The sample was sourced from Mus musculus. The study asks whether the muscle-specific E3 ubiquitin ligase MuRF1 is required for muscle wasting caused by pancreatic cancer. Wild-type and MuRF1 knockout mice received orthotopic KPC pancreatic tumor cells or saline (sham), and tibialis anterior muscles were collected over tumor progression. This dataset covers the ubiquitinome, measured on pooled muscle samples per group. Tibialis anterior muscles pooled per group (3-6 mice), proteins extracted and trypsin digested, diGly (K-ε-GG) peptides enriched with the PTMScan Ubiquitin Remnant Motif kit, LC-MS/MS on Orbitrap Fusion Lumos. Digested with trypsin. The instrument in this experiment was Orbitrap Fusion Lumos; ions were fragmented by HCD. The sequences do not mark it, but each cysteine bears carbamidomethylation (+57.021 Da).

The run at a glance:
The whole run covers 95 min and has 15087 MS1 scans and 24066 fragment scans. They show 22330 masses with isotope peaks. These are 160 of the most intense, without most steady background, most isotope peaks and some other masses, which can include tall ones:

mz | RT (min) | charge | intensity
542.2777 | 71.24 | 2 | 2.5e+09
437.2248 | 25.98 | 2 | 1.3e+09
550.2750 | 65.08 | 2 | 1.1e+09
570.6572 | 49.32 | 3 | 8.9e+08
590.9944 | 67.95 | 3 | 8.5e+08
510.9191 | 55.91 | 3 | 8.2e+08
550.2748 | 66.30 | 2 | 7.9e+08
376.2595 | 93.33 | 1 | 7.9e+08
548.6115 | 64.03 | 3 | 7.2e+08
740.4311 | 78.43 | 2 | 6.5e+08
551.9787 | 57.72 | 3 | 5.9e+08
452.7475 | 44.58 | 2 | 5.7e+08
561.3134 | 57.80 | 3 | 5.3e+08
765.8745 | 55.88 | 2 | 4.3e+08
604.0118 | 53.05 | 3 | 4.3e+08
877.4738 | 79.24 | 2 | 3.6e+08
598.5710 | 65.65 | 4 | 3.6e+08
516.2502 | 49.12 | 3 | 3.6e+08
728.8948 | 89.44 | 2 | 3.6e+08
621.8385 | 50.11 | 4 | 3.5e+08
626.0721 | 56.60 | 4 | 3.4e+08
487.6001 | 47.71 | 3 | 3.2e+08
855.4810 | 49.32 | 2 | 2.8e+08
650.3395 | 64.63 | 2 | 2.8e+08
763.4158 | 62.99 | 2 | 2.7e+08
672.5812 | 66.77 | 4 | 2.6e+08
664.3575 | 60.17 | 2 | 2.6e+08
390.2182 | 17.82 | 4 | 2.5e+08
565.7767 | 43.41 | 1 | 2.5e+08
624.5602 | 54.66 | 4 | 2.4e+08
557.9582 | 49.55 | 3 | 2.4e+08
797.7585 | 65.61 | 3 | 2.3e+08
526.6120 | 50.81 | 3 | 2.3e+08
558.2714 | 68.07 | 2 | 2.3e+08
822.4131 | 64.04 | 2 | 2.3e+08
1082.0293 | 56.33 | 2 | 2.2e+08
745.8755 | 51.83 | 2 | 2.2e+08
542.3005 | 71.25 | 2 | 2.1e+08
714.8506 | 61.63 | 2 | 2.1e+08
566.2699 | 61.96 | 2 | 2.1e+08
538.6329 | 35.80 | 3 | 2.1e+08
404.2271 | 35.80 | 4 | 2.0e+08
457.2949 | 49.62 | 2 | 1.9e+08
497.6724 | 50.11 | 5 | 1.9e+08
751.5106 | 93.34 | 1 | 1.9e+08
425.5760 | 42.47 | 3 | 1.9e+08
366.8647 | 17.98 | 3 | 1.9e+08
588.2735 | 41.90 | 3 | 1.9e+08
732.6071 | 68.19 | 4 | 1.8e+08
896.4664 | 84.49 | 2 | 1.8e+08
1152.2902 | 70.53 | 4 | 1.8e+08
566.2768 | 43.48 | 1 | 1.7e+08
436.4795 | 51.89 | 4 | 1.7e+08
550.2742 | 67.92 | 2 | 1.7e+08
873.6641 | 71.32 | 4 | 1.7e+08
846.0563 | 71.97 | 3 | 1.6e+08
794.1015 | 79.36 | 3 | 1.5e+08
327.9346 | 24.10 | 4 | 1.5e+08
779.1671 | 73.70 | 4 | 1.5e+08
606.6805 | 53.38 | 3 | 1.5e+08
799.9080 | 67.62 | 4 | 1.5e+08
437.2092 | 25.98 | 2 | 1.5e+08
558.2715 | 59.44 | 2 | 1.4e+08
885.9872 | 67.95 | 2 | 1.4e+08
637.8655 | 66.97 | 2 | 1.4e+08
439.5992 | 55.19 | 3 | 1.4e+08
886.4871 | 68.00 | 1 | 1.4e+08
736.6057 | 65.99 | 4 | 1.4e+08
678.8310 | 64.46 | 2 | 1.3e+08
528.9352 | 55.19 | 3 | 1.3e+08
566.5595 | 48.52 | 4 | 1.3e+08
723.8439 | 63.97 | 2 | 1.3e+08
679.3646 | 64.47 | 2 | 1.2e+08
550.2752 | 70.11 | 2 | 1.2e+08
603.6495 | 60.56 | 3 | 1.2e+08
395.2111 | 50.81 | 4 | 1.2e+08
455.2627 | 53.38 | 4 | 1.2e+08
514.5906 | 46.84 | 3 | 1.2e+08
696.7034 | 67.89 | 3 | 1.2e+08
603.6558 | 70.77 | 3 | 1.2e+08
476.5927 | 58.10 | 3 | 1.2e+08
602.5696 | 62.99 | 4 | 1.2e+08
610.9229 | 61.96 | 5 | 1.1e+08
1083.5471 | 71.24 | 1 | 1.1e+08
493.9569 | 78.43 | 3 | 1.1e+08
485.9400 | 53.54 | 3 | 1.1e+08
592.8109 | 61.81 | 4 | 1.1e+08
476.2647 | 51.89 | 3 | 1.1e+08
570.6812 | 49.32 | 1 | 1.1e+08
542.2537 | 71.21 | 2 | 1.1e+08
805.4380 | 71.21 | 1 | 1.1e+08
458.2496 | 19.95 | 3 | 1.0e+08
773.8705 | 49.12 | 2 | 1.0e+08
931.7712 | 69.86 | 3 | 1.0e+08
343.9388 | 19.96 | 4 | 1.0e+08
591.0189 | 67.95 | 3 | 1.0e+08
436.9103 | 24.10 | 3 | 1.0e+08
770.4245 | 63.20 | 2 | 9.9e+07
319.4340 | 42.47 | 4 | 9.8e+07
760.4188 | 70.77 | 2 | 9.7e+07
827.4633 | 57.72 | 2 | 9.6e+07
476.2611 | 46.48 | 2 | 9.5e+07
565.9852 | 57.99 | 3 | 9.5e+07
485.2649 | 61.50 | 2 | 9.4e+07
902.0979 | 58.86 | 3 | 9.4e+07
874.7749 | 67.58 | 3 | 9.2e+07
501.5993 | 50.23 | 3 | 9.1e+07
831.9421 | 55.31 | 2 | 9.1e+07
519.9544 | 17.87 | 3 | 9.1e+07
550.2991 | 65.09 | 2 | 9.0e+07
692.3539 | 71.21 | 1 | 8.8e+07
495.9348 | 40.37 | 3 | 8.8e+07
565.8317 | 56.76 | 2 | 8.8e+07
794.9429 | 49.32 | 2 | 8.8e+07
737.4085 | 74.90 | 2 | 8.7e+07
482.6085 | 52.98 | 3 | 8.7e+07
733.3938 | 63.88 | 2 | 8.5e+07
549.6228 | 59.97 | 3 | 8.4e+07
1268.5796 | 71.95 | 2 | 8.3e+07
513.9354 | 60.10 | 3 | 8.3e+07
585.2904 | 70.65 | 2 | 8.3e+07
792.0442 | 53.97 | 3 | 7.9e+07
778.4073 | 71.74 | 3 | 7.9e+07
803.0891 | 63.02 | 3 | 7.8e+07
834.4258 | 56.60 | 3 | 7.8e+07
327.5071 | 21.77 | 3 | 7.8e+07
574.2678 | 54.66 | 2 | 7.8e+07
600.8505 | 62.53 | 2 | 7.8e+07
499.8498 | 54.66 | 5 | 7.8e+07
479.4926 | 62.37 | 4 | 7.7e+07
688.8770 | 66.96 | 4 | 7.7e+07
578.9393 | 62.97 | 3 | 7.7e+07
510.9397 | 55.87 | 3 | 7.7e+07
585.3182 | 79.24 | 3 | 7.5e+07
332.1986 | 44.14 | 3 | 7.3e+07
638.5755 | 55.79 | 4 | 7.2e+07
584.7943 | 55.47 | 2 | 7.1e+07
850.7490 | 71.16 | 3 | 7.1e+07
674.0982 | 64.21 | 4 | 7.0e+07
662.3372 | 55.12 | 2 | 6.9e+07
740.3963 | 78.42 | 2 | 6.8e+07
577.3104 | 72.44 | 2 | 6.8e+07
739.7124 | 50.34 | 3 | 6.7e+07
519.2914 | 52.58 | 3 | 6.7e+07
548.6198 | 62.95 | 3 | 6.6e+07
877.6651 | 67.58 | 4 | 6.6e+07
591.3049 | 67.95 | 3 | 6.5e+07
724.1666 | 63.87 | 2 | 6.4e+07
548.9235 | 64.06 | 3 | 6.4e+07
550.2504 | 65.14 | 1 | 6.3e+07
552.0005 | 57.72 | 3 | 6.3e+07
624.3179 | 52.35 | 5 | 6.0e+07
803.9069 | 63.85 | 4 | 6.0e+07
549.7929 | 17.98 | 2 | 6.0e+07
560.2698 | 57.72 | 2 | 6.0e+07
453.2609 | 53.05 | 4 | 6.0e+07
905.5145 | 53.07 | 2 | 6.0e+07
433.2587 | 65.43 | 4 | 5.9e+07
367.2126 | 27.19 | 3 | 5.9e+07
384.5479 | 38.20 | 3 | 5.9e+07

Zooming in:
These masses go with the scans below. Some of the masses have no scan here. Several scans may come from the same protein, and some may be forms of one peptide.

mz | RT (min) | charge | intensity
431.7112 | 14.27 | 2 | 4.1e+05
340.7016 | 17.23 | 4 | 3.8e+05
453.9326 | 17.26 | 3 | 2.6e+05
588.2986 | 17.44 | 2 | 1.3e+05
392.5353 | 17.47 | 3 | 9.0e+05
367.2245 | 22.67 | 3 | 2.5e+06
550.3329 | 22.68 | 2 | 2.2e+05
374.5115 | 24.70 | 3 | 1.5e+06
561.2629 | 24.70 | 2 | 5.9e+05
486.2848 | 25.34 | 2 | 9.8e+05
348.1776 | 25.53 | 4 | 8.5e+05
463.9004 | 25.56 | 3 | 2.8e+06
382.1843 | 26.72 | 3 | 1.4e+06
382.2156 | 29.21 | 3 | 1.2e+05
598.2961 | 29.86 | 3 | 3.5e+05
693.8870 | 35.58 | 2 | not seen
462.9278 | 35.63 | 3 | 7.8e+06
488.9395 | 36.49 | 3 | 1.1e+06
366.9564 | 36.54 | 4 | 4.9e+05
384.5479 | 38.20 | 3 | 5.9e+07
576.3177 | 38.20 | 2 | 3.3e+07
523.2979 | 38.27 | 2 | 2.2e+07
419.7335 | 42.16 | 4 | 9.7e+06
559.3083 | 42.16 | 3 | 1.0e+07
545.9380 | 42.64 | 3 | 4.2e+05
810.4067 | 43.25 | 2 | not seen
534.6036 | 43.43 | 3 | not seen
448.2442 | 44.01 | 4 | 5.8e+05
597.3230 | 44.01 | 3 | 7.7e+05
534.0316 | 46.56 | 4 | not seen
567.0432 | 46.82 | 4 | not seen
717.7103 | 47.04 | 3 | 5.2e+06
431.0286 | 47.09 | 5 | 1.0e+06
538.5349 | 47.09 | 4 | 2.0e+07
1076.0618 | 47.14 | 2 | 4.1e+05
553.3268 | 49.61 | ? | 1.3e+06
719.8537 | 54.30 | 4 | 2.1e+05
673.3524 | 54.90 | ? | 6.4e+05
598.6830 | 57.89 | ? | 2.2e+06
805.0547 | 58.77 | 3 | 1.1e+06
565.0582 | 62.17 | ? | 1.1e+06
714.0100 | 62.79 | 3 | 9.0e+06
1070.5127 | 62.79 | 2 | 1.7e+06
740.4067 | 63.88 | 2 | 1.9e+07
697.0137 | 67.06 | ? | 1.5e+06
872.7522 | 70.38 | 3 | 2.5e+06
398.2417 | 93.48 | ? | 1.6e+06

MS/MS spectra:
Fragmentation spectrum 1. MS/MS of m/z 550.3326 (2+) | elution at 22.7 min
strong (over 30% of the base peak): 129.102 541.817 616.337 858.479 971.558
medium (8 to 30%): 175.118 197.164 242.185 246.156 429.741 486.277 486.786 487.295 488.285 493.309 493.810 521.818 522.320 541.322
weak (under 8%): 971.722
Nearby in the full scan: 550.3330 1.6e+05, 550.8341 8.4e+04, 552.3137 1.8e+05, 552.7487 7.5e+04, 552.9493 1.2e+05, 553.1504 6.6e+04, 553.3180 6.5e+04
Fragment ions:
175.118  y1
246.156  y2
487.295  y4
616.337  y5
858.479  y6
429.741  y6^2
971.558  y7
486.277  y7^2
242.185  b2
541.322  parent-H2O^2
541.817  parent-NH3^2
Call: KIK(gg)ELQAR
Match confidence: about even, 50%
Runners-up: KLK(gg)ELQAR, about even, 50%
Mass alone cannot separate the I and L versions.
Source protein: Myosin-4 (Myh4, Q5SX39) (or a close relative)

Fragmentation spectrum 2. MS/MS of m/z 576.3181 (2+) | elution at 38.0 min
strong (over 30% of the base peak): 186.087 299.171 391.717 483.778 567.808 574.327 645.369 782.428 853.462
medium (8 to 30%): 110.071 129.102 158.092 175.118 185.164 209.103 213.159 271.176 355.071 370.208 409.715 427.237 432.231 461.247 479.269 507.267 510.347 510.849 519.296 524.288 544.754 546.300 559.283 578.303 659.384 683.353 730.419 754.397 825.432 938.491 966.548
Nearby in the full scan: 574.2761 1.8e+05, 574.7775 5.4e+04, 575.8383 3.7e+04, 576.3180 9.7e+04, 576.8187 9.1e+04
Fragment ions:
175.118  y1
461.247  y4
574.327  y5
645.369  y6
782.428  y7
391.717  y7^2
853.462  y8
427.237  y8^2
966.548  y9
483.778  y9^2
519.296  y10^2
186.087  b2
299.171  b3
370.208  b4
507.267  b5
578.303  b6
158.092  a2
271.176  a3
479.269  a5
567.808  parent-NH3^2
209.103  int. AH
110.071  Imm-H
Call: NALAHALQSAR
Match confidence: almost certain, 99%
Runners-up: -
Source protein: Myosin-4 (Myh4, Q5SX39) (or a close relative)

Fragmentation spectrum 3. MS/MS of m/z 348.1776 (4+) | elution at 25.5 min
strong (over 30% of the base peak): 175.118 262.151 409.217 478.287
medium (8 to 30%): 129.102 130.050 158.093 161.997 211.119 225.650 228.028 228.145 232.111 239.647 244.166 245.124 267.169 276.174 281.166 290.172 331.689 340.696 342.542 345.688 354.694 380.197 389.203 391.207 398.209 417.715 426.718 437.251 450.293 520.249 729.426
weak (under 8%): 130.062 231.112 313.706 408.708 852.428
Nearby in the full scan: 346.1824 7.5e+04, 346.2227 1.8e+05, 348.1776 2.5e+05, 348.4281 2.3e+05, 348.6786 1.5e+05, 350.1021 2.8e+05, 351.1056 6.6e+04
Fragment ions:
175.118  y1
262.151  y2
409.217  y3
228.145  b2
478.287  b4
239.647  b4^2
290.172  b5^2
354.694  b6^2
398.209  b7^2
852.428  b8
426.718  b8^2
158.093  y1-NH3
245.124  y2-NH3
391.207  y3-H2O
520.249  y4-H2O
211.119  b2-NH3
281.166  b5-H2O^2
345.688  b6-H2O^2
389.203  b7-H2O^2
417.715  b8-H2O^2
450.293  a4
Call: ARLHTESGEFSR
Match confidence: almost certain, 99%
Runners-up: -
Source protein: Myosin-4 (Myh4, Q5SX39)

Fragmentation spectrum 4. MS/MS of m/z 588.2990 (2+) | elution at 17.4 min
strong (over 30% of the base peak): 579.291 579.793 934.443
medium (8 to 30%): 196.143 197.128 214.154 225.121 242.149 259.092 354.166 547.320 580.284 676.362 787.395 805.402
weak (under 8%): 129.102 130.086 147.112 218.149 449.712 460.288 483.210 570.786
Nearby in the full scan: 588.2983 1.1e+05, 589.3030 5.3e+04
Fragment ions:
147.112  y1
218.149  y2
460.288  y3
547.320  y4
676.362  y5
805.402  y6
934.443  y7
242.149  b2
129.102  y1-H2O
130.086  y1-NH3
787.395  y6-H2O
225.121  b2-NH3
354.166  b3-NH3
483.210  b4-NH3
214.154  a2
579.291  parent-H2O^2
259.092  int. EE
579.793  parent-H2O^2 13C
Call: QLEEESK(gg)AK
Match confidence: almost certain, 99%
Runners-up: -
Source protein: Myosin-4 (Myh4, Q5SX39) (or a close relative)

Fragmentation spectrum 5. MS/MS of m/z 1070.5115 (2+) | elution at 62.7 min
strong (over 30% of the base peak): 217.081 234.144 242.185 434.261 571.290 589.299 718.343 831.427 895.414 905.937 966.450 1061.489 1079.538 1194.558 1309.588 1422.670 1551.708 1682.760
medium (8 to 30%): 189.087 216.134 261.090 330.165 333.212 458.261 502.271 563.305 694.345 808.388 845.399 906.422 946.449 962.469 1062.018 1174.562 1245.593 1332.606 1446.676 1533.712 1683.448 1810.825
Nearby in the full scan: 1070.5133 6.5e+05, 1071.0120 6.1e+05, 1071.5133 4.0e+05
Fragment ions:
234.144  y2
333.212  y3
434.261  y4
563.305  y5
694.345  y6
808.388  y7
895.414  y8
966.450  y9
1079.538  y10
1194.558  y11
1309.588  y12
1422.670  y13
1551.708  y14
1682.760  y15
1810.825  y16
905.937  y16^2
962.469  y17^2
217.081  b2
330.165  b3
458.261  b4
589.299  b5
718.343  b6
831.427  b7
946.449  b8
1061.489  b9
1174.562  b10
1245.593  b11
1446.676  b13
216.134  y2-H2O
1533.712  y14-H2O
571.290  b5-H2O
189.087  a2
242.185  int. LK
261.090  int. ME
502.271  int. ELKM
Call: SELKMEIDDLASNMETVSK
Match confidence: almost certain, 99%
Runners-up: -
Source protein: Myosin-4 (Myh4, Q5SX39)

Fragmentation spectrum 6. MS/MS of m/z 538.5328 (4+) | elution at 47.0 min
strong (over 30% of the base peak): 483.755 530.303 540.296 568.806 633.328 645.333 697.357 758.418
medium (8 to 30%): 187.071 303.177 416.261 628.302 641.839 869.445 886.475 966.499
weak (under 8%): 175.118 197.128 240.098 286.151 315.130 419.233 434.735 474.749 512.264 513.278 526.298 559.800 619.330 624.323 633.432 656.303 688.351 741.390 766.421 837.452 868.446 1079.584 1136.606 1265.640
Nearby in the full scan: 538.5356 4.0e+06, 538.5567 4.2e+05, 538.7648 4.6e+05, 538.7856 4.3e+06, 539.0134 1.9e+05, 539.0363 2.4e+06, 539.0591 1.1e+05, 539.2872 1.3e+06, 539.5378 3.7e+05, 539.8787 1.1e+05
Fragment ions:
175.118  y1
303.177  y2
416.261  y3
530.303  y4
645.333  y5
758.418  y6
886.475  y7
766.421  b7
837.452  b8
419.233  b8^2
966.499  b9
483.755  b9^2
1079.584  b10
540.296  b10^2
1136.606  b11
568.806  b11^2
1265.640  b12
633.328  b12^2
697.357  b13^2
286.151  y2-NH3
513.278  y4-NH3
628.302  y5-NH3
741.390  y6-NH3
869.445  y7-NH3
434.735  y7-H2O^2
474.749  b9-H2O^2
559.800  b11-H2O^2
624.323  b12-H2O^2
688.351  b13-H2O^2
187.071  int. AD
315.130  int. GEQ
Call: KKHADSVAELGEQIDNLQR
Match confidence: almost certain, 99%
Runners-up: -
Source protein: Myosin-4 (Myh4, Q5SX39) (or a close relative)

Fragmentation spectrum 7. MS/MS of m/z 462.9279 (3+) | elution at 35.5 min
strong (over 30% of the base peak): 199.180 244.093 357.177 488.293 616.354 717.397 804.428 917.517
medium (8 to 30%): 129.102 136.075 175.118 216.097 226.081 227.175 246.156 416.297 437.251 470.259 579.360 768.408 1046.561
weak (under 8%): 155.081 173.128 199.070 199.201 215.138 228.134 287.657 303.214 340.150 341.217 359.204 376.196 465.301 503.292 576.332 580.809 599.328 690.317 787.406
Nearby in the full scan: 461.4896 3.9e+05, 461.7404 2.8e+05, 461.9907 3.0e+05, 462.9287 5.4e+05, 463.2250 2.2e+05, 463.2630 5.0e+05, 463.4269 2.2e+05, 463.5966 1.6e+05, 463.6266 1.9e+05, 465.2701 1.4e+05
Fragment ions:
175.118  y1
246.156  y2
488.293  y3
616.354  y4
717.397  y5
359.204  y5^2
804.428  y6
917.517  y7
1046.561  y8
580.809  y9^2
227.175  b2
341.217  b3
470.259  b4
599.328  y4-NH3
787.406  y6-NH3
199.180  a2
216.097  int. NE-CO
226.081  int. NE-H2O
228.134  int. IN
244.093  int. NE
357.177  int. INE
Call: LINELSTQK(gg)AR
Match confidence: almost certain, 99%
Runners-up: -
Source protein: Myosin-4 (Myh4, Q5SX39)

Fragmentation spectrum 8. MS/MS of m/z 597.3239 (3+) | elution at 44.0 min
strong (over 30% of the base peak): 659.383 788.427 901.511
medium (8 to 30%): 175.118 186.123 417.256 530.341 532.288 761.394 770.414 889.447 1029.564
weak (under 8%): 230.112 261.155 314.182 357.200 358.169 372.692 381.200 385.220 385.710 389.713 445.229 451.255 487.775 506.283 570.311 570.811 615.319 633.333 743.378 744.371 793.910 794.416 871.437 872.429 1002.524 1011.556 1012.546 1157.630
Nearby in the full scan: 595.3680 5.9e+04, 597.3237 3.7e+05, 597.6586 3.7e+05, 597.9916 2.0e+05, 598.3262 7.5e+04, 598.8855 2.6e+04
Fragment ions:
175.118  y1
417.256  y2
530.341  y3
659.383  y4
788.427  y5
901.511  y6
451.255  y6^2
1029.564  y7
1157.630  y8
186.123  b2
314.182  b3
385.220  b4
532.288  b5
633.333  b6
761.394  b7
381.200  b7^2
889.447  b8
445.229  b8^2
1002.524  b9
770.414  y5-H2O
385.710  y5-H2O^2
1011.556  y7-H2O
1012.546  y7-NH3
506.283  y7-H2O^2
570.311  y8-H2O^2
570.811  y8-NH3^2
793.910  y12-H2O^2
794.416  y12-NH3^2
615.319  b6-H2O
743.378  b7-H2O
744.371  b7-NH3
372.692  b7-NH3^2
871.437  b8-H2O
872.429  b8-NH3
230.112  int. TQ
358.169  int. TQQ
Call: GKQAFTQQIEELK(gg)R
Match confidence: almost certain, 99%
Runners-up: -
Source protein: Myosin-4 (Myh4, Q5SX39) (or a close relative)

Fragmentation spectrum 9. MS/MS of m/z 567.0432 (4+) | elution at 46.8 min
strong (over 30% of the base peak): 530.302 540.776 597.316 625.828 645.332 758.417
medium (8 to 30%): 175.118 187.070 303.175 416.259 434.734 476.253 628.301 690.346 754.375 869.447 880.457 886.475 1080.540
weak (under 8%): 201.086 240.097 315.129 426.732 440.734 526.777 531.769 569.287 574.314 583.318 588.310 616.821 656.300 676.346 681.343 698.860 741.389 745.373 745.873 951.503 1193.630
Against scan 6, the neutral mass is about 114.04 Da heavier. Shared peaks include scan 6's y1, y2, y3, y4, y5, y6 and y7. Moved by the same mass, divided by the ion's charge: that scan's b7 to 880.457, b8 to 951.503, b8^2 to 476.253, b9 to 1080.540, b9^2 to 540.776.
Fragment ions:
175.118  y1
303.175  y2
416.259  y3
530.302  y4
645.332  y5
758.417  y6
886.475  y7
880.457  b7
440.734  b7^2
951.503  b8
476.253  b8^2
1080.540  b9
540.776  b9^2
1193.630  b10
597.316  b10^2
625.828  b11^2
690.346  b12^2
754.375  b13^2
628.301  y5-NH3
741.389  y6-NH3
869.447  y7-NH3
434.734  y7-H2O^2
676.346  b5-H2O
531.769  b9-H2O^2
588.310  b10-H2O^2
616.821  b11-H2O^2
681.343  b12-H2O^2
745.373  b13-H2O^2
745.873  b13-NH3^2
187.070  int. AD
201.086  int. AE
315.129  int. GEQ
Call: KK(gg)HADSVAELGEQIDNLQR
Match confidence: more likely than not, 65%
Runners-up: K(gg)KHADSVAELGEQIDNLQR, less likely, 30%
Too few site-determining ions to place the modification firmly.
Source protein: Myosin-4 (Myh4, Q5SX39) (or a close relative)

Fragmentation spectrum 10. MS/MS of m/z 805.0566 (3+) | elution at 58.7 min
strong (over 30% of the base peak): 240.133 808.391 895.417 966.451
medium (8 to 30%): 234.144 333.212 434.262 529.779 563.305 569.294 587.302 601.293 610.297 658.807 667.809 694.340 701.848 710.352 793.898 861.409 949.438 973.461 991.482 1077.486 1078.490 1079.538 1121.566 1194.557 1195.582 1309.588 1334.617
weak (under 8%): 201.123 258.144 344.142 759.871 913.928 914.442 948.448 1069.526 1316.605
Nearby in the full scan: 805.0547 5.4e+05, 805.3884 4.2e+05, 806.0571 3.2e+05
Relative to scan 5, the neutral mass is about 273.14 Da heavier. Shared peaks include that scan's y5, y6, y7, y8, y9, y10, y11 and y12. Shifted by that mass: scan 5's b6 to 991.482 (b8 here), b9 to 1334.617 (b11 here).
Fragment ions:
234.144  y2
333.212  y3
434.262  y4
563.305  y5
694.340  y6
808.391  y7
895.417  y8
966.451  y9
1079.538  y10
1194.557  y11
1309.588  y12
913.928  y16^2
258.144  b2
587.302  b5
991.482  b8
610.297  b10^2
1334.617  b11
667.809  b11^2
759.871  b13^2
948.448  y9-H2O
949.438  y9-NH3
240.133  b2-H2O
569.294  b5-H2O
973.461  b8-H2O
601.293  b10-H2O^2
1316.605  b11-H2O
658.807  b11-H2O^2
201.123  int. TV
344.142  int. IDD
Call: EKSELKM(ox)EIDDLASNMETVSK
Match confidence: almost certain, 99%
Runners-up: -
Source protein: Myosin-4 (Myh4, Q5SX39)

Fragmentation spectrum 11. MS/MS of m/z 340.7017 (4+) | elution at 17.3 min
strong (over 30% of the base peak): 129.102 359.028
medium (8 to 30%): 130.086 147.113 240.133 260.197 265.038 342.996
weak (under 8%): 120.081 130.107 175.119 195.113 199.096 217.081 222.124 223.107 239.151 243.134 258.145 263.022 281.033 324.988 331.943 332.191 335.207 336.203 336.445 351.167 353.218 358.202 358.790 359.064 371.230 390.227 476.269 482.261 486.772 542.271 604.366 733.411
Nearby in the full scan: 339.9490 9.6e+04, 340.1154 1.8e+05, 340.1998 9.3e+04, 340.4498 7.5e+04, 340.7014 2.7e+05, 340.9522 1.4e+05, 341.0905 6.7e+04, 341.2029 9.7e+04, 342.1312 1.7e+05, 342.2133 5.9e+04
Fragment ions:
147.113  y1
260.197  y2
476.269  y4
604.366  y5
733.411  y6
129.102  y1-H2O
130.086  y1-NH3
371.230  y3-H2O
358.202  y6-H2O^2
486.772  y8-H2O^2
239.151  b2-H2O
240.133  b2-NH3
120.081  b2-H2O^2
353.218  b3-NH3
482.261  b4-NH3
336.445  parent-NH3^4
Call: QKLEKEKSELK
Match confidence: almost certain, 99%
Runners-up: -
Source protein: Myosin-4 (Myh4, Q5SX39) (or a close relative)

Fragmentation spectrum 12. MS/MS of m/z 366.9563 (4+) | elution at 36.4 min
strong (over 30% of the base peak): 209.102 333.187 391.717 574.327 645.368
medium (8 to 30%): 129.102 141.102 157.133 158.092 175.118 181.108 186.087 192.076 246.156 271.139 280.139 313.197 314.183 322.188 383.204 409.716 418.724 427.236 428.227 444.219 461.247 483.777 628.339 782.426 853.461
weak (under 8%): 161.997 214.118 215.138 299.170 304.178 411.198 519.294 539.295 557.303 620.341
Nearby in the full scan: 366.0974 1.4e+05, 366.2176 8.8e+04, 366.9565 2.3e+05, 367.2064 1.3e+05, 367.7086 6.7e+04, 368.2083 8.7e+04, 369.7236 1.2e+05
Against scan 2, the neutral mass is about 313.17 Da heavier. Recurring here: that scan's y5, y6, y7, y7^2, y8, y8^2, y9^2 and y10^2.
Fragment ions:
175.118  y1
246.156  y2
333.187  y3
461.247  y4
574.327  y5
645.368  y6
782.426  y7
391.717  y7^2
853.461  y8
427.236  y8^2
483.777  y9^2
519.294  y10^2
314.183  b2
428.227  b3
158.092  y1-NH3
444.219  y4-NH3
557.303  y5-NH3
628.339  y6-NH3
383.204  y7-NH3^2
418.724  y8-NH3^2
411.198  b3-NH3
181.108  int. AH-CO
186.087  int. NA
209.102  int. AH
280.139  int. AHA
299.170  int. NAL
322.188  int. LAH
Call: AK(gg)NALAHALQSAR
Match confidence: almost certain, 99%
Runners-up: -
Source protein: Myosin-4 (Myh4, Q5SX39) (or a close relative)

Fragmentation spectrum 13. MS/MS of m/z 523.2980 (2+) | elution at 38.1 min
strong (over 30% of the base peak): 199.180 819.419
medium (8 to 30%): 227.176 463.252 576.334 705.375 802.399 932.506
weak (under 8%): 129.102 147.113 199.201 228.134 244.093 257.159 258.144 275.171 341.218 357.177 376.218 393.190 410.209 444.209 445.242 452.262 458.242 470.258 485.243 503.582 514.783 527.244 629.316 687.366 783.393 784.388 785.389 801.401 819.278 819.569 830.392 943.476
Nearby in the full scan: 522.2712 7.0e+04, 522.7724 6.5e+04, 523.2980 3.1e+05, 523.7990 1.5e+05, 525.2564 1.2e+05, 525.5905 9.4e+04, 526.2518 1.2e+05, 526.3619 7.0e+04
Compared with scan 7, this peptide measures about 341.18 Da lighter. Shared peaks include that scan's b2, b3 and b4. Moved by the same mass: scan 7's y3 to 147.113 (y1 here), y4 to 275.171 (y2 here), y5 to 376.218 (y3 here), y6 to 463.252 (y4 here), y7 to 576.334 (y5 here).
Fragment ions:
147.113  y1
275.171  y2
376.218  y3
463.252  y4
576.334  y5
705.375  y6
819.419  y7
410.209  y7^2
932.506  y8
227.176  b2
341.218  b3
470.258  b4
129.102  y1-H2O
257.159  y2-H2O
258.144  y2-NH3
445.242  y4-H2O
687.366  y6-H2O
801.401  y7-H2O
802.399  y7-NH3
458.242  y8-NH3^2
199.180  a2
514.783  parent-NH3^2
228.134  int. IN
244.093  int. NE
357.177  int. INE
444.209  int. NELS
Call: LINELSTQK
Match confidence: almost certain, 99%
Runners-up: -
Source protein: Myosin-4 (Myh4, Q5SX39)

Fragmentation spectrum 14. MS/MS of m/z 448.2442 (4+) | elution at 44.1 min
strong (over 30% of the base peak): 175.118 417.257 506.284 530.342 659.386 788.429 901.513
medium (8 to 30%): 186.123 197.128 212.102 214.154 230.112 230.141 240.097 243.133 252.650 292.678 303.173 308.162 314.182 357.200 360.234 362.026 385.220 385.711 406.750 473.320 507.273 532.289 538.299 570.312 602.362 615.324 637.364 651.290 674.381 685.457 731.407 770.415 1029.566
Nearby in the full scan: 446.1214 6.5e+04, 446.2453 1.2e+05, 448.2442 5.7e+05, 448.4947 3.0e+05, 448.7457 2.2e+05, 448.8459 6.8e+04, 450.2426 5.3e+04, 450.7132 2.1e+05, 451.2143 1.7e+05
The same neutral mass as scan 8, in a different charge state and at about the same time. Shared peaks include scan 8's b5, y1, y2, y3, y4, y5, y6 and y7.
Fragment ions:
175.118  y1
417.257  y2
530.342  y3
659.386  y4
788.429  y5
901.513  y6
1029.566  y7
186.123  b2
314.182  b3
385.220  b4
532.289  b5
770.415  y5-H2O
385.711  y5-H2O^2
506.284  y7-H2O^2
570.312  y8-H2O^2
615.324  b6-H2O
308.162  b6-H2O^2
212.102  int. TQ-H2O
230.112  int. TQ
243.133  int. IE
Call: GKQAFTQQIEELK(gg)R
Match confidence: almost certain, 99%
Runners-up: -
Source protein: Myosin-4 (Myh4, Q5SX39) (or a close relative)

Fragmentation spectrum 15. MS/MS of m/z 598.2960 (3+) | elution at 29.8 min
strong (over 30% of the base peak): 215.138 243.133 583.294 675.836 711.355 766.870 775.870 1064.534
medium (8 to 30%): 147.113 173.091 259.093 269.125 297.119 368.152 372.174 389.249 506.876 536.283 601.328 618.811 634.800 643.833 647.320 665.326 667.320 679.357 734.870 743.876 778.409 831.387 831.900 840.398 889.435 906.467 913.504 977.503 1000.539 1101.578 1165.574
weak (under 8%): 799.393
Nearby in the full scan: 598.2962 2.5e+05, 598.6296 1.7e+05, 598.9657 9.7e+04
Fragment ions:
147.113  y1
389.249  y3
536.283  y4
665.326  y5
778.409  y6
906.467  y7
977.503  y8
1064.534  y9
1165.574  y10
583.294  y10^2
618.811  y11^2
647.320  y12^2
675.836  y13^2
711.355  y14^2
775.870  y15^2
840.398  y16^2
243.133  b2
372.174  b3
601.328  y5-CH4SO
889.435  y7-NH3
913.504  y8-CH4SO
1000.539  y9-CH4SO
1101.578  y10-CH4SO
643.833  y13-CH4SO^2
667.320  y13-NH3^2
679.357  y14-CH4SO^2
743.876  y15-CH4SO^2
766.870  y15-H2O^2
831.387  y16-H2O^2
215.138  a2
173.091  int. AT
259.093  int. EE
Call: LEEAGGATSAQIEM(ox)NKK
Match confidence: almost certain, 99%
Runners-up: -
Source protein: Myosin-4 (Myh4, Q5SX39) (or a close relative)

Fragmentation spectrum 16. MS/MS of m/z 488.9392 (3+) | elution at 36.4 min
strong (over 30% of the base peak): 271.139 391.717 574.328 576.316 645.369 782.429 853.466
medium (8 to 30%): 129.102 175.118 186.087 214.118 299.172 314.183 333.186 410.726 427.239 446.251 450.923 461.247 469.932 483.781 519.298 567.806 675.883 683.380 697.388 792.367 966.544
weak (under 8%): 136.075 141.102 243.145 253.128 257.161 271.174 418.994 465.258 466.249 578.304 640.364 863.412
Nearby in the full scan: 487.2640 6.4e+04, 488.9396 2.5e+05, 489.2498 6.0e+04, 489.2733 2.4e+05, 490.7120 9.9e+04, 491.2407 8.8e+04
Same neutral mass as scan 12, in a different charge state and at about the same time. Shared peaks include scan 12's y5, y6, y7, y7^2, y8, y8^2, y9^2 and y10^2.
Fragment ions:
175.118  y1
333.186  y3
461.247  y4
574.328  y5
645.369  y6
782.429  y7
391.717  y7^2
853.466  y8
427.239  y8^2
966.544  y9
483.781  y9^2
519.298  y10^2
576.316  y11^2
697.388  y12^2
465.258  y12^3
314.183  b2
683.380  b6
410.726  b7^2
446.251  b8^2
567.806  y11-NH3^2
186.087  int. NA
299.172  int. NAL
Call: AK(gg)NALAHALQSAR
Match confidence: almost certain, 99%
Runners-up: -
Source protein: Myosin-4 (Myh4, Q5SX39) (or a close relative)

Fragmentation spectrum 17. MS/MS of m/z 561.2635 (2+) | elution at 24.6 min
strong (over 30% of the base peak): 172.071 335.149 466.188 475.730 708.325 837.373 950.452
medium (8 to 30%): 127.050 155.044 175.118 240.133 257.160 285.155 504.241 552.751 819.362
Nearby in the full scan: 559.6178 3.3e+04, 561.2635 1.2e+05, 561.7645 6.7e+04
Fragment ions:
175.118  y1
335.149  y2
466.188  y3
708.325  y4
837.373  y5
950.452  y6
475.730  y6^2
172.071  b2
285.155  b3
819.362  y5-H2O
155.044  b2-NH3
257.160  a3
552.751  parent-NH3^2
Call: GNLEK(gg)MCR
Match confidence: almost certain, 99%
Runners-up: -
Source protein: Myosin-4 (Myh4, Q5SX39) (or a close relative)

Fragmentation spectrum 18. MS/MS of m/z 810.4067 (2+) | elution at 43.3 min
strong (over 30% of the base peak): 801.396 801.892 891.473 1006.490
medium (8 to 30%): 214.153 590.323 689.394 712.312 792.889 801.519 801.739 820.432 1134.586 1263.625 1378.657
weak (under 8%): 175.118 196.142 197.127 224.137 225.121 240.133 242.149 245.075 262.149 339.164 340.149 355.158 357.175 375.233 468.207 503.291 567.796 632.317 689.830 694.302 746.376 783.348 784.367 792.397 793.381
Fragment ions:
175.118  y1
262.149  y2
375.233  y3
503.291  y4
590.323  y5
689.394  y6
820.432  y7
891.473  y8
1006.490  y9
1134.586  y10
567.796  y10^2
1263.625  y11
632.317  y11^2
1378.657  y12
689.830  y12^2
746.376  y13^2
242.149  b2
357.175  b3
224.137  b2-H2O
225.121  b2-NH3
339.164  b3-H2O
340.149  b3-NH3
468.207  b4-H2O
712.312  b6-NH3
783.348  b7-NH3
214.153  a2
801.396  parent-H2O^2
801.892  parent-NH3^2
245.075  int. DE
Call: QLDEKDAMVSQLSR
Match confidence: almost certain, 99%
Runners-up: -
Source protein: Myosin-4 (Myh4, Q5SX39)

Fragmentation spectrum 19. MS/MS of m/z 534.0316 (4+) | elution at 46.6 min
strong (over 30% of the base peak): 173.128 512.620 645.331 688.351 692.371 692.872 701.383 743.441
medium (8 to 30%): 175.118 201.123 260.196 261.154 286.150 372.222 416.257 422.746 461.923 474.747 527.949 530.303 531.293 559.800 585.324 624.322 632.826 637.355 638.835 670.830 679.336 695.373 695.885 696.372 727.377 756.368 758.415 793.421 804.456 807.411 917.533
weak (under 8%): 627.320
Fragment ions:
175.118  y1
416.257  y3
530.303  y4
645.331  y5
758.415  y6
474.747  b9^2
531.293  b10^2
559.800  b11^2
624.322  b12^2
688.351  b13^2
286.150  y2-NH3
627.320  y5-H2O
Call: KKHAD(-h2o)SVAELGEQIDNLQR
Match confidence: about even, 45%
Runners-up: KKHADS(-h2o)VAELGEQIDNLQR, less likely, 25%; KKHADSVAE(-h2o)LGEQIDNLQR, less likely, 15%
Too few site-determining ions to place the modification firmly.
Source protein: Myosin-4 (Myh4, Q5SX39) (or a close relative), if the peptide is right

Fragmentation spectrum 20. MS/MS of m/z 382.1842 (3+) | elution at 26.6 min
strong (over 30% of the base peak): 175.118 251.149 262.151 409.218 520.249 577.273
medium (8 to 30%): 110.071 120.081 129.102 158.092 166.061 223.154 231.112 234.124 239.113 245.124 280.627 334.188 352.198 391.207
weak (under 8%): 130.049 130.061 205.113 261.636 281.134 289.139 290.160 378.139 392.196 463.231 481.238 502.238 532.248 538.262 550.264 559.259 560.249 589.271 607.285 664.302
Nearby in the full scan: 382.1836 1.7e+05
Compared with scan 3, this peptide measures about 245.15 Da lighter. The peaks in common include that scan's y1, y2 and y3.
Fragment ions:
175.118  y1
262.151  y2
409.218  y3
205.113  y3^2
520.249  y4
577.273  y5
289.139  y5^2
664.302  y6
251.149  b2
352.198  b3
481.238  b4
158.092  y1-NH3
245.124  y2-NH3
391.207  y3-H2O
392.196  y3-NH3
502.238  y4-H2O
559.259  y5-H2O
560.249  y5-NH3
280.627  y5-NH3^2
334.188  b3-H2O
463.231  b4-H2O
550.264  b5-H2O
607.285  b6-H2O
223.154  a2
239.113  int. HT
110.071  Imm-H
120.081  Imm-F
Call: LHTESGE(-h2o)FSR
Match confidence: more likely than not, 80%
Runners-up: -
Source protein: Myosin-4 (Myh4, Q5SX39), if the peptide is right

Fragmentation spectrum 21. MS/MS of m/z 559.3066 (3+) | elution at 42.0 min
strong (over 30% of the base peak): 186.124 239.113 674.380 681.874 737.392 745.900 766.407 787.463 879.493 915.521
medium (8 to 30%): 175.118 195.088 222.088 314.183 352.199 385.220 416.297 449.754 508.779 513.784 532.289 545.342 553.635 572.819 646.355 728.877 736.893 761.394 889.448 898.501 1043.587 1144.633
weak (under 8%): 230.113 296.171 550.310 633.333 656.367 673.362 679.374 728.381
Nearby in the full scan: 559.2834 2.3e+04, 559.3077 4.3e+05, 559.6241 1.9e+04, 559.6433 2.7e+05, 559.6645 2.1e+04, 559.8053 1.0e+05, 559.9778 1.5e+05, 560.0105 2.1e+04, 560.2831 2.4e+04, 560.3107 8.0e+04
Relative to scan 14, this peptide measures about 114.05 Da lighter. Shared peaks include that scan's b2, b3, b4, b5 and y1. Shifted by that mass: that scan's y3 to 416.297, y4 to 545.342, y5 to 674.380, y6 to 787.463, y7 to 915.521.
Fragment ions:
175.118  y1
416.297  y3
545.342  y4
674.380  y5
787.463  y6
915.521  y7
1043.587  y8
1144.633  y9
572.819  y9^2
646.355  y10^2
681.874  y11^2
745.900  y12^2
186.124  b2
314.183  b3
385.220  b4
532.289  b5
633.333  b6
761.394  b7
889.448  b8
656.367  y5-H2O
898.501  y7-NH3
449.754  y7-NH3^2
513.784  y8-NH3^2
673.362  y11-NH3^2
736.893  y12-H2O^2
737.392  y12-NH3^2
296.171  b3-H2O
553.635  parent-NH3^3
230.113  int. TQ
Call: GKQAFTQQIEELKR
Match confidence: almost certain, 99%
Runners-up: -
Source protein: Myosin-4 (Myh4, Q5SX39) (or a close relative)

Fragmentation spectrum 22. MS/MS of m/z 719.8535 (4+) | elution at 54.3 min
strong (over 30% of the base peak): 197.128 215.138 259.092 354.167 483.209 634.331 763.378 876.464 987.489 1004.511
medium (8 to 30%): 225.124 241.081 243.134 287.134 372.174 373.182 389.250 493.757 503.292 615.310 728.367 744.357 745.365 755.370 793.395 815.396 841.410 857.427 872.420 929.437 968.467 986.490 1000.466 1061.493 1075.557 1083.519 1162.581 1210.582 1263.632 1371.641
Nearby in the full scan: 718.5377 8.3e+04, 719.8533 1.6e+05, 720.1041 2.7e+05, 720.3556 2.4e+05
Fragment ions:
389.250  y2
503.292  y3
634.331  y4
763.378  y5
876.464  y6
1004.511  y7
1075.557  y8
1162.581  y9
1263.632  y10
243.134  b2
372.174  b3
986.490  b8
745.365  y5-H2O
373.182  y5-H2O^2
987.489  y7-NH3
493.757  y7-H2O^2
225.124  b2-H2O
354.167  b3-H2O
483.209  b4-H2O
968.467  b8-H2O
1210.582  b10-H2O
215.138  a2
241.081  int. EE-H2O
259.092  int. EE
287.134  int. SAQ
Call: ELEEISERLEEAGGATSAQIEMNK(gg)K
Match confidence: almost certain, 99%
Runners-up: -
Source protein: Myosin-4 (Myh4, Q5SX39) (or a close relative)

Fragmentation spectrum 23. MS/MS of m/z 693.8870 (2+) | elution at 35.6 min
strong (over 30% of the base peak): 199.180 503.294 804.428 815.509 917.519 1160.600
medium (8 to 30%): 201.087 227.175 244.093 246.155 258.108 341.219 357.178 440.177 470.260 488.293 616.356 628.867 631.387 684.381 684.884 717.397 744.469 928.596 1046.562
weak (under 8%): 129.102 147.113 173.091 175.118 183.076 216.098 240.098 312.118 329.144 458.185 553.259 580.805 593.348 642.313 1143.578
Same neutral mass as scan 7, in a different charge state and at about the same time. The peaks in common include that scan's y2, y3, y4, y5, y6, y7, y8 and y9^2.
Fragment ions:
175.118  y1
246.155  y2
488.293  y3
616.356  y4
717.397  y5
804.428  y6
917.519  y7
1046.562  y8
1160.600  y9
580.805  y9^2
227.175  b2
341.219  b3
470.260  b4
1143.578  y9-NH3
199.180  a2
684.884  parent-H2O^2
216.098  int. NE-CO
244.093  int. NE
357.178  int. INE
Call: LINELSTQK(gg)AR
Match confidence: almost certain, 99%
Runners-up: -
Source protein: Myosin-4 (Myh4, Q5SX39)

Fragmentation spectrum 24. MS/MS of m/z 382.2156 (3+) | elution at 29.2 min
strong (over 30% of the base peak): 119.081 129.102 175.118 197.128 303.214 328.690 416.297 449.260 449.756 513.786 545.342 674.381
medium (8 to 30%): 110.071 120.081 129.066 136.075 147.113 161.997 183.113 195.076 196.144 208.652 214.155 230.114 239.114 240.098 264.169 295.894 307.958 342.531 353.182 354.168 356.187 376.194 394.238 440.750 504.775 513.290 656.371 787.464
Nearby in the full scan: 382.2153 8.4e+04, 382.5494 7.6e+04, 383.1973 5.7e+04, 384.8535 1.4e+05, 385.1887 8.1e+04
Fragment ions:
175.118  y1
303.214  y2
416.297  y3
208.652  y3^2
545.342  y4
674.381  y5
787.464  y6
394.238  y6^2
230.114  b2
264.169  y4-H2O^2
656.371  y5-H2O
328.690  y5-H2O^2
449.260  y7-H2O^2
449.756  y7-NH3^2
513.290  y8-H2O^2
513.786  y8-NH3^2
Call: TQQIEELKR
Match confidence: about even, 50%
Runners-up: TQQLEELKR, about even, 50%
Mass alone cannot separate the I and L versions.
Source protein: Myosin-4 (Myh4, Q5SX39) (or a close relative)

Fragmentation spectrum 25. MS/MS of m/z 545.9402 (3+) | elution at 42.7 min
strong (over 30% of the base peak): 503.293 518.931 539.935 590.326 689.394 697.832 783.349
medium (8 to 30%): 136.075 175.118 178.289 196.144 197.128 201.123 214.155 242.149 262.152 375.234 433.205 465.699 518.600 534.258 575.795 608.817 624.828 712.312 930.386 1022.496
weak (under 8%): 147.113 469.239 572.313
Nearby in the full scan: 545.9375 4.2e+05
Against scan 18, this peptide measures about 16.00 Da heavier. Shared peaks include that scan's b2, y1, y2, y3, y4, y5 and y6. Shifted by that mass, divided by the ion's charge: that scan's y9 to 1022.496, y10^2 to 575.795, y12^2 to 697.832.
Fragment ions:
175.118  y1
262.152  y2
375.234  y3
503.293  y4
590.326  y5
689.394  y6
1022.496  y9
575.795  y10^2
697.832  y12^2
242.149  b2
572.313  y5-H2O
712.312  b6-NH3
783.349  b7-NH3
930.386  b8-NH3
465.699  b8-NH3^2
214.155  a2
539.935  parent-H2O^3
201.123  int. LS
Call: QLDEKDAM(ox)VSQLSR
Match confidence: almost certain, 99%
Runners-up: -
Source protein: Myosin-4 (Myh4, Q5SX39)

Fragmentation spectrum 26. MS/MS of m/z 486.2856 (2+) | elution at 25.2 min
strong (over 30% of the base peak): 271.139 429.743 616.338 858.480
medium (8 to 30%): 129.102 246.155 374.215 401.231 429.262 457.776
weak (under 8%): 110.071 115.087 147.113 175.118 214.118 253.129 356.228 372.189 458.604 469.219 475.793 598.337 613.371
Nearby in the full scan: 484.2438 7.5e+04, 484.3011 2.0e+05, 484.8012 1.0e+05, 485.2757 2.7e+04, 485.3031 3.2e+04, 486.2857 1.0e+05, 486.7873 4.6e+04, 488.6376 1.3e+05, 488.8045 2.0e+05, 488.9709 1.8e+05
Fragment ions:
175.118  y1
246.155  y2
374.215  y3
616.338  y5
858.480  y6
429.743  y6^2
356.228  b2
598.337  y5-H2O
372.189  int. K(gg)E
Call: IK(gg)ELQAR
Match confidence: about even, 50%
Runners-up: LK(gg)ELQAR, about even, 50%
Mass alone cannot separate the I and L versions.
Source protein: Myosin-4 (Myh4, Q5SX39) (or a close relative)

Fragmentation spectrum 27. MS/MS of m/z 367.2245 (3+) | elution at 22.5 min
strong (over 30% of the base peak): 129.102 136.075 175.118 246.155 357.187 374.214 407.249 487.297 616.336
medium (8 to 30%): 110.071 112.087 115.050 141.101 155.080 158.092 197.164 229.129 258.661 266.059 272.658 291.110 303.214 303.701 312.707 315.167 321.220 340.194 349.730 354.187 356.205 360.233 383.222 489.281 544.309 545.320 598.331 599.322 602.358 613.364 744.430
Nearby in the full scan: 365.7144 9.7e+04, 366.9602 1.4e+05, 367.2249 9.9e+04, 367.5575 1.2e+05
Fragment ions:
175.118  y1
246.155  y2
374.214  y3
487.297  y4
616.336  y5
613.364  b4
158.092  y1-NH3
229.129  y2-NH3
356.205  y3-H2O
357.187  y3-NH3
598.331  y5-H2O
112.087  Imm-R-NH3
Call: KIK(gg)ELQAR
Match confidence: about even, 40%
Runners-up: K(gg)IKELQAR, less likely, 30%; K(gg)LKELQAR, less likely, 30%
Source protein: Myosin-4 (Myh4, Q5SX39) (or a close relative)

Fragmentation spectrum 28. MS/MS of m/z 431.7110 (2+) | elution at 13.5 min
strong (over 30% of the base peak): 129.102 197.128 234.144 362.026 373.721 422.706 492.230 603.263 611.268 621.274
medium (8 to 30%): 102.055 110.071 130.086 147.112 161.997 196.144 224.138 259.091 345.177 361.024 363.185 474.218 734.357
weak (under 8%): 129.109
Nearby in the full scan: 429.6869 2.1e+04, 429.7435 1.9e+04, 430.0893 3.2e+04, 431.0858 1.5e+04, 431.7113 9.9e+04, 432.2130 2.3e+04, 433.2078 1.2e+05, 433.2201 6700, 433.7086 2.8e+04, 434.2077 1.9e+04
Compared with scan 4, this peptide measures about 313.18 Da lighter. Recurring here: scan 4's y1. Moved by the same mass: that scan's y4 to 234.144 (y2 here), y5 to 363.185 (y3 here), y6 to 492.230 (y4 here), y7 to 621.274 (y5 here).
Fragment ions:
147.112  y1
234.144  y2
363.185  y3
492.230  y4
621.274  y5
734.357  y6
129.102  y1-H2O
130.086  y1-NH3
345.177  y3-H2O
474.218  y4-H2O
603.263  y5-H2O
224.138  b2-H2O
611.268  b5-H2O
422.706  parent-H2O^2
259.091  int. EE
102.055  Imm-E
Call: QLEEESK
Match confidence: almost certain, 99%
Runners-up: -
Source protein: Myosin-4 (Myh4, Q5SX39) (or a close relative)

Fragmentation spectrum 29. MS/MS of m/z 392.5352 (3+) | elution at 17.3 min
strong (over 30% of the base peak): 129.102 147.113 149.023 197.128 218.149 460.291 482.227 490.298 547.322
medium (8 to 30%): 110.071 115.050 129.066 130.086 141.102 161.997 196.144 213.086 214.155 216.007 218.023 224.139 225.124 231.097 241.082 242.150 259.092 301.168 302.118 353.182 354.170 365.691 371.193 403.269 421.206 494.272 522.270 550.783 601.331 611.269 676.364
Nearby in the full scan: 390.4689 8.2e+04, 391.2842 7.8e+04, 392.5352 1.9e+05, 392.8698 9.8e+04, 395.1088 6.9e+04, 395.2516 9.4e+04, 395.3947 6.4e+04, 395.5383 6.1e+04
Same neutral mass as scan 4, in a different charge state and at about the same time. The peaks in common include that scan's b2, y1, y2, y3, y4 and y5.
Fragment ions:
147.113  y1
218.149  y2
460.291  y3
547.322  y4
676.364  y5
242.150  b2
371.193  b3
129.102  y1-H2O
130.086  y1-NH3
224.139  b2-H2O
225.124  b2-NH3
353.182  b3-H2O
354.170  b3-NH3
482.227  b4-H2O
611.269  b5-H2O
214.155  a2
231.097  int. EE-CO
241.082  int. EE-H2O
259.092  int. EE
Call: QLEEESK(gg)AK
Match confidence: almost certain, 99%
Runners-up: -
Source protein: Myosin-4 (Myh4, Q5SX39) (or a close relative)

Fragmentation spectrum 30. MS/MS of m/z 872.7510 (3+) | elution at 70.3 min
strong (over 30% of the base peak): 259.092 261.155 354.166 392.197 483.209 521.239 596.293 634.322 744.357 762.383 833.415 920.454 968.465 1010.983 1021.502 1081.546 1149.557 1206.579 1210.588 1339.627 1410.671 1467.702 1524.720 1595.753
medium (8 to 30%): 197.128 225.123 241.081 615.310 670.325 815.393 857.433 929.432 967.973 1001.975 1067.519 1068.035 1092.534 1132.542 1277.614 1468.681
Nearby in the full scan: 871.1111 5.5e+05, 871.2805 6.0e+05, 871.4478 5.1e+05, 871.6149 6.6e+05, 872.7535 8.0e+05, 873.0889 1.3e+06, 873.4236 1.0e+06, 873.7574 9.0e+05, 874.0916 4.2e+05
Fragment ions:
261.155  y2
392.197  y3
521.239  y4
634.322  y5
762.383  y6
833.415  y7
920.454  y8
1021.502  y9
1092.534  y10
1149.557  y11
1206.579  y12
1277.614  y13
1010.983  y19^2
1067.519  y20^2
483.209  b4
596.293  b5
968.465  b8
1081.546  b9
1210.588  b10
1339.627  b11
670.325  b11^2
1410.671  b12
1467.702  b13
1524.720  b14
1595.753  b15
1132.542  y11-NH3
1001.975  y19-H2O^2
225.123  b2-H2O
354.166  b3-H2O
241.081  int. EE(-h2o)
259.092  int. EE
Call: ELEE(-h2o)ISERLEEAGGATSAQIEMNK
Match confidence: less likely, 30%
Runners-up: ELE(-h2o)EISERLEEAGGATSAQIEMNK, less likely, 15%; E(-h2o)LEEISERLEEAGGATSAQIEMNK, less likely, 15%; ELEEIS(-h2o)ERLEEAGGATSAQIEMNK, less likely, 10%
Too few site-determining ions to place the modification firmly.
Source protein: Myosin-4 (Myh4, Q5SX39) (or a close relative), if the peptide is right

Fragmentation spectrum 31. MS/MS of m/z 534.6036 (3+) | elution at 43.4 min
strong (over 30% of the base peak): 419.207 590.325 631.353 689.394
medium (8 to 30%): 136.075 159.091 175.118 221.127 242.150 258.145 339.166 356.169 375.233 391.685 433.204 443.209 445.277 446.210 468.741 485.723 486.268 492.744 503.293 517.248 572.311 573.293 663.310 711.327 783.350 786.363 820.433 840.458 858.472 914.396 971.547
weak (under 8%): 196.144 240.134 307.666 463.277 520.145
Fragment ions:
175.118  y1
375.233  y3
503.293  y4
590.325  y5
689.394  y6
820.433  y7
242.150  b2
339.166  b3
711.327  b6
356.169  b6^2
391.685  b7^2
486.268  y4-NH3
572.311  y5-H2O
573.293  y5-NH3
240.134  int. EK-H2O
258.145  int. EK
Call: QLD(-h2o)EKDAMVSQLSR
Match confidence: about even, 45%
Runners-up: QLDEKD(-h2o)AMVSQLSR, less likely, 30%; QLDE(-h2o)KDAMVSQLSR, less likely, 10%
Too few site-determining ions to place the modification firmly.
Source protein: Myosin-4 (Myh4, Q5SX39)

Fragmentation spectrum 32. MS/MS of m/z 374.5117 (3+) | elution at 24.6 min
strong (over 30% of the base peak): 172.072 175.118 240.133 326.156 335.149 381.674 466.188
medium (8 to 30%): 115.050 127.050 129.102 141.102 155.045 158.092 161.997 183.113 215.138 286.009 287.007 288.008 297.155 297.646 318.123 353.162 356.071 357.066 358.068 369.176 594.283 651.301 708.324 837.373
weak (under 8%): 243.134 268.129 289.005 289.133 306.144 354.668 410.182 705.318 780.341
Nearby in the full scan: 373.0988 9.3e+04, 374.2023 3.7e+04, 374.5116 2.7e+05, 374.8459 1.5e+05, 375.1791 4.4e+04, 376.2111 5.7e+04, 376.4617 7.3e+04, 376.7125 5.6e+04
Same neutral mass as scan 17, at another charge and at about the same time. Shared peaks include that scan's b2, y1, y2, y3, y4 and y5.
Fragment ions:
175.118  y1
335.149  y2
466.188  y3
708.324  y4
354.668  y4^2
837.373  y5
172.072  b2
158.092  y1-NH3
318.123  y2-NH3
410.182  y5-H2O^2
155.045  b2-NH3
268.129  b3-NH3
215.138  int. LE-CO
243.134  int. LE
Call: GNLEK(gg)MCR
Match confidence: almost certain, 99%
Runners-up: -
Source protein: Myosin-4 (Myh4, Q5SX39) (or a close relative)

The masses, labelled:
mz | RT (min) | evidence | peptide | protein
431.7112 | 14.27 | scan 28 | QLEEESK | Myh4 (or a close relative)
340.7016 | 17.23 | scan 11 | QKLEKEKSELK | Myh4 (or a close relative)
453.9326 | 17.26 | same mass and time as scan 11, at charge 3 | QKLEKEKSELK | Myh4 (or a close relative)
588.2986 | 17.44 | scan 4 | QLEEESK(gg)AK | Myh4 (or a close relative)
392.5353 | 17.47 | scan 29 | QLEEESK(gg)AK | Myh4 (or a close relative)
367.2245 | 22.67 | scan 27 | KIK(gg)ELQAR (site uncertain) | Myh4 (or a close relative)
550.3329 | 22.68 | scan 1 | KIK(gg)ELQAR (I or L uncertain) | Myh4 (or a close relative)
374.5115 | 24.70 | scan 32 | GNLEK(gg)MCR | Myh4 (or a close relative)
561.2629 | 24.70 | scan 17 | GNLEK(gg)MCR | Myh4 (or a close relative)
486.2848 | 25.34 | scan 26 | IK(gg)ELQAR (I or L uncertain) | Myh4 (or a close relative)
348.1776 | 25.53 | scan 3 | ARLHTESGEFSR | Myh4
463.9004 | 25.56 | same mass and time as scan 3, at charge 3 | ARLHTESGEFSR | Myh4
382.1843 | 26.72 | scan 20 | LHTESGE(-h2o)FSR (uncertain) | Myh4, if the peptide is right
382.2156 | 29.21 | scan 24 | TQQIEELKR (I or L uncertain) | Myh4 (or a close relative)
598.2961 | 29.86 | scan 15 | LEEAGGATSAQIEM(ox)NKK | Myh4 (or a close relative)
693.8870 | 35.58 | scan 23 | LINELSTQK(gg)AR | Myh4
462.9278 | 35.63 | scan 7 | LINELSTQK(gg)AR | Myh4
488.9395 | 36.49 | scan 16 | AK(gg)NALAHALQSAR | Myh4 (or a close relative)
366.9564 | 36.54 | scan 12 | AK(gg)NALAHALQSAR | Myh4 (or a close relative)
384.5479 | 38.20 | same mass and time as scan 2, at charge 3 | NALAHALQSAR | Myh4 (or a close relative)
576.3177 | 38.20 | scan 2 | NALAHALQSAR | Myh4 (or a close relative)
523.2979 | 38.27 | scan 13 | LINELSTQK | Myh4
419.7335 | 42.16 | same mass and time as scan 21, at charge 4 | GKQAFTQQIEELKR | Myh4 (or a close relative)
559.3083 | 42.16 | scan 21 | GKQAFTQQIEELKR | Myh4 (or a close relative)
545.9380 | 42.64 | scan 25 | QLDEKDAM(ox)VSQLSR | Myh4
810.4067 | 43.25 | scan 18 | QLDEKDAMVSQLSR | Myh4
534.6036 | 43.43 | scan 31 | QLD(-h2o)EKDAMVSQLSR (site uncertain) | Myh4
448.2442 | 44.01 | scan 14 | GKQAFTQQIEELK(gg)R | Myh4 (or a close relative)
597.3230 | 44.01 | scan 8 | GKQAFTQQIEELK(gg)R | Myh4 (or a close relative)
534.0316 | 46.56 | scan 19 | KKHAD(-h2o)SVAELGEQIDNLQR (only a guess) | Myh4 (or a close relative), if the peptide is right
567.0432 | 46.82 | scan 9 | KK(gg)HADSVAELGEQIDNLQR (site uncertain) | Myh4 (or a close relative)
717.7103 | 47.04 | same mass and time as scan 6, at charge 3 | KKHADSVAELGEQIDNLQR | Myh4 (or a close relative)
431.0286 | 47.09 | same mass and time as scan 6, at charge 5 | KKHADSVAELGEQIDNLQR | Myh4 (or a close relative)
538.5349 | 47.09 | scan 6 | KKHADSVAELGEQIDNLQR | Myh4 (or a close relative)
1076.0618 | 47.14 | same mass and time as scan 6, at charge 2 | KKHADSVAELGEQIDNLQR | Myh4 (or a close relative)
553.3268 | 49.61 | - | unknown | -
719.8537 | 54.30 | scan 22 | ELEEISERLEEAGGATSAQIEMNK(gg)K | Myh4 (or a close relative)
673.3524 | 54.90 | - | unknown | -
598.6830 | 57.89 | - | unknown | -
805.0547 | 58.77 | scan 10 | EKSELKM(ox)EIDDLASNMETVSK | Myh4
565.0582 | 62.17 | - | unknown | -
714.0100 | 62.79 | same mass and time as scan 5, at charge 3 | SELKMEIDDLASNMETVSK | Myh4
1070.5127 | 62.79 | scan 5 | SELKMEIDDLASNMETVSK | Myh4
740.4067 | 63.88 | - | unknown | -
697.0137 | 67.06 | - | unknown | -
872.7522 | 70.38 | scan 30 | ELEE(-h2o)ISERLEEAGGATSAQIEMNK (only a guess) | Myh4 (or a close relative), if the peptide is right
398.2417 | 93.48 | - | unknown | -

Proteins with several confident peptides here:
- Scans 1, 2, 3, 4, 5, 6, 7, 8, 9, 10, 11, 12, 13, 14, 15, 16, 17, 18, 21, 22, 23, 24, 25, 26, 27, 28, 29, 31 and 32: 19 peptides of Myosin-4 (Myh4, Q5SX39). These scans cover residues 1111-1118, 1146-1170, 1198-1216, 1219-1244, 1247-1254 and 1273-1341 of its 1939 residues. 13 of the peptides could also come from a close relative. Scans 19, 20 and 30 may belong here too.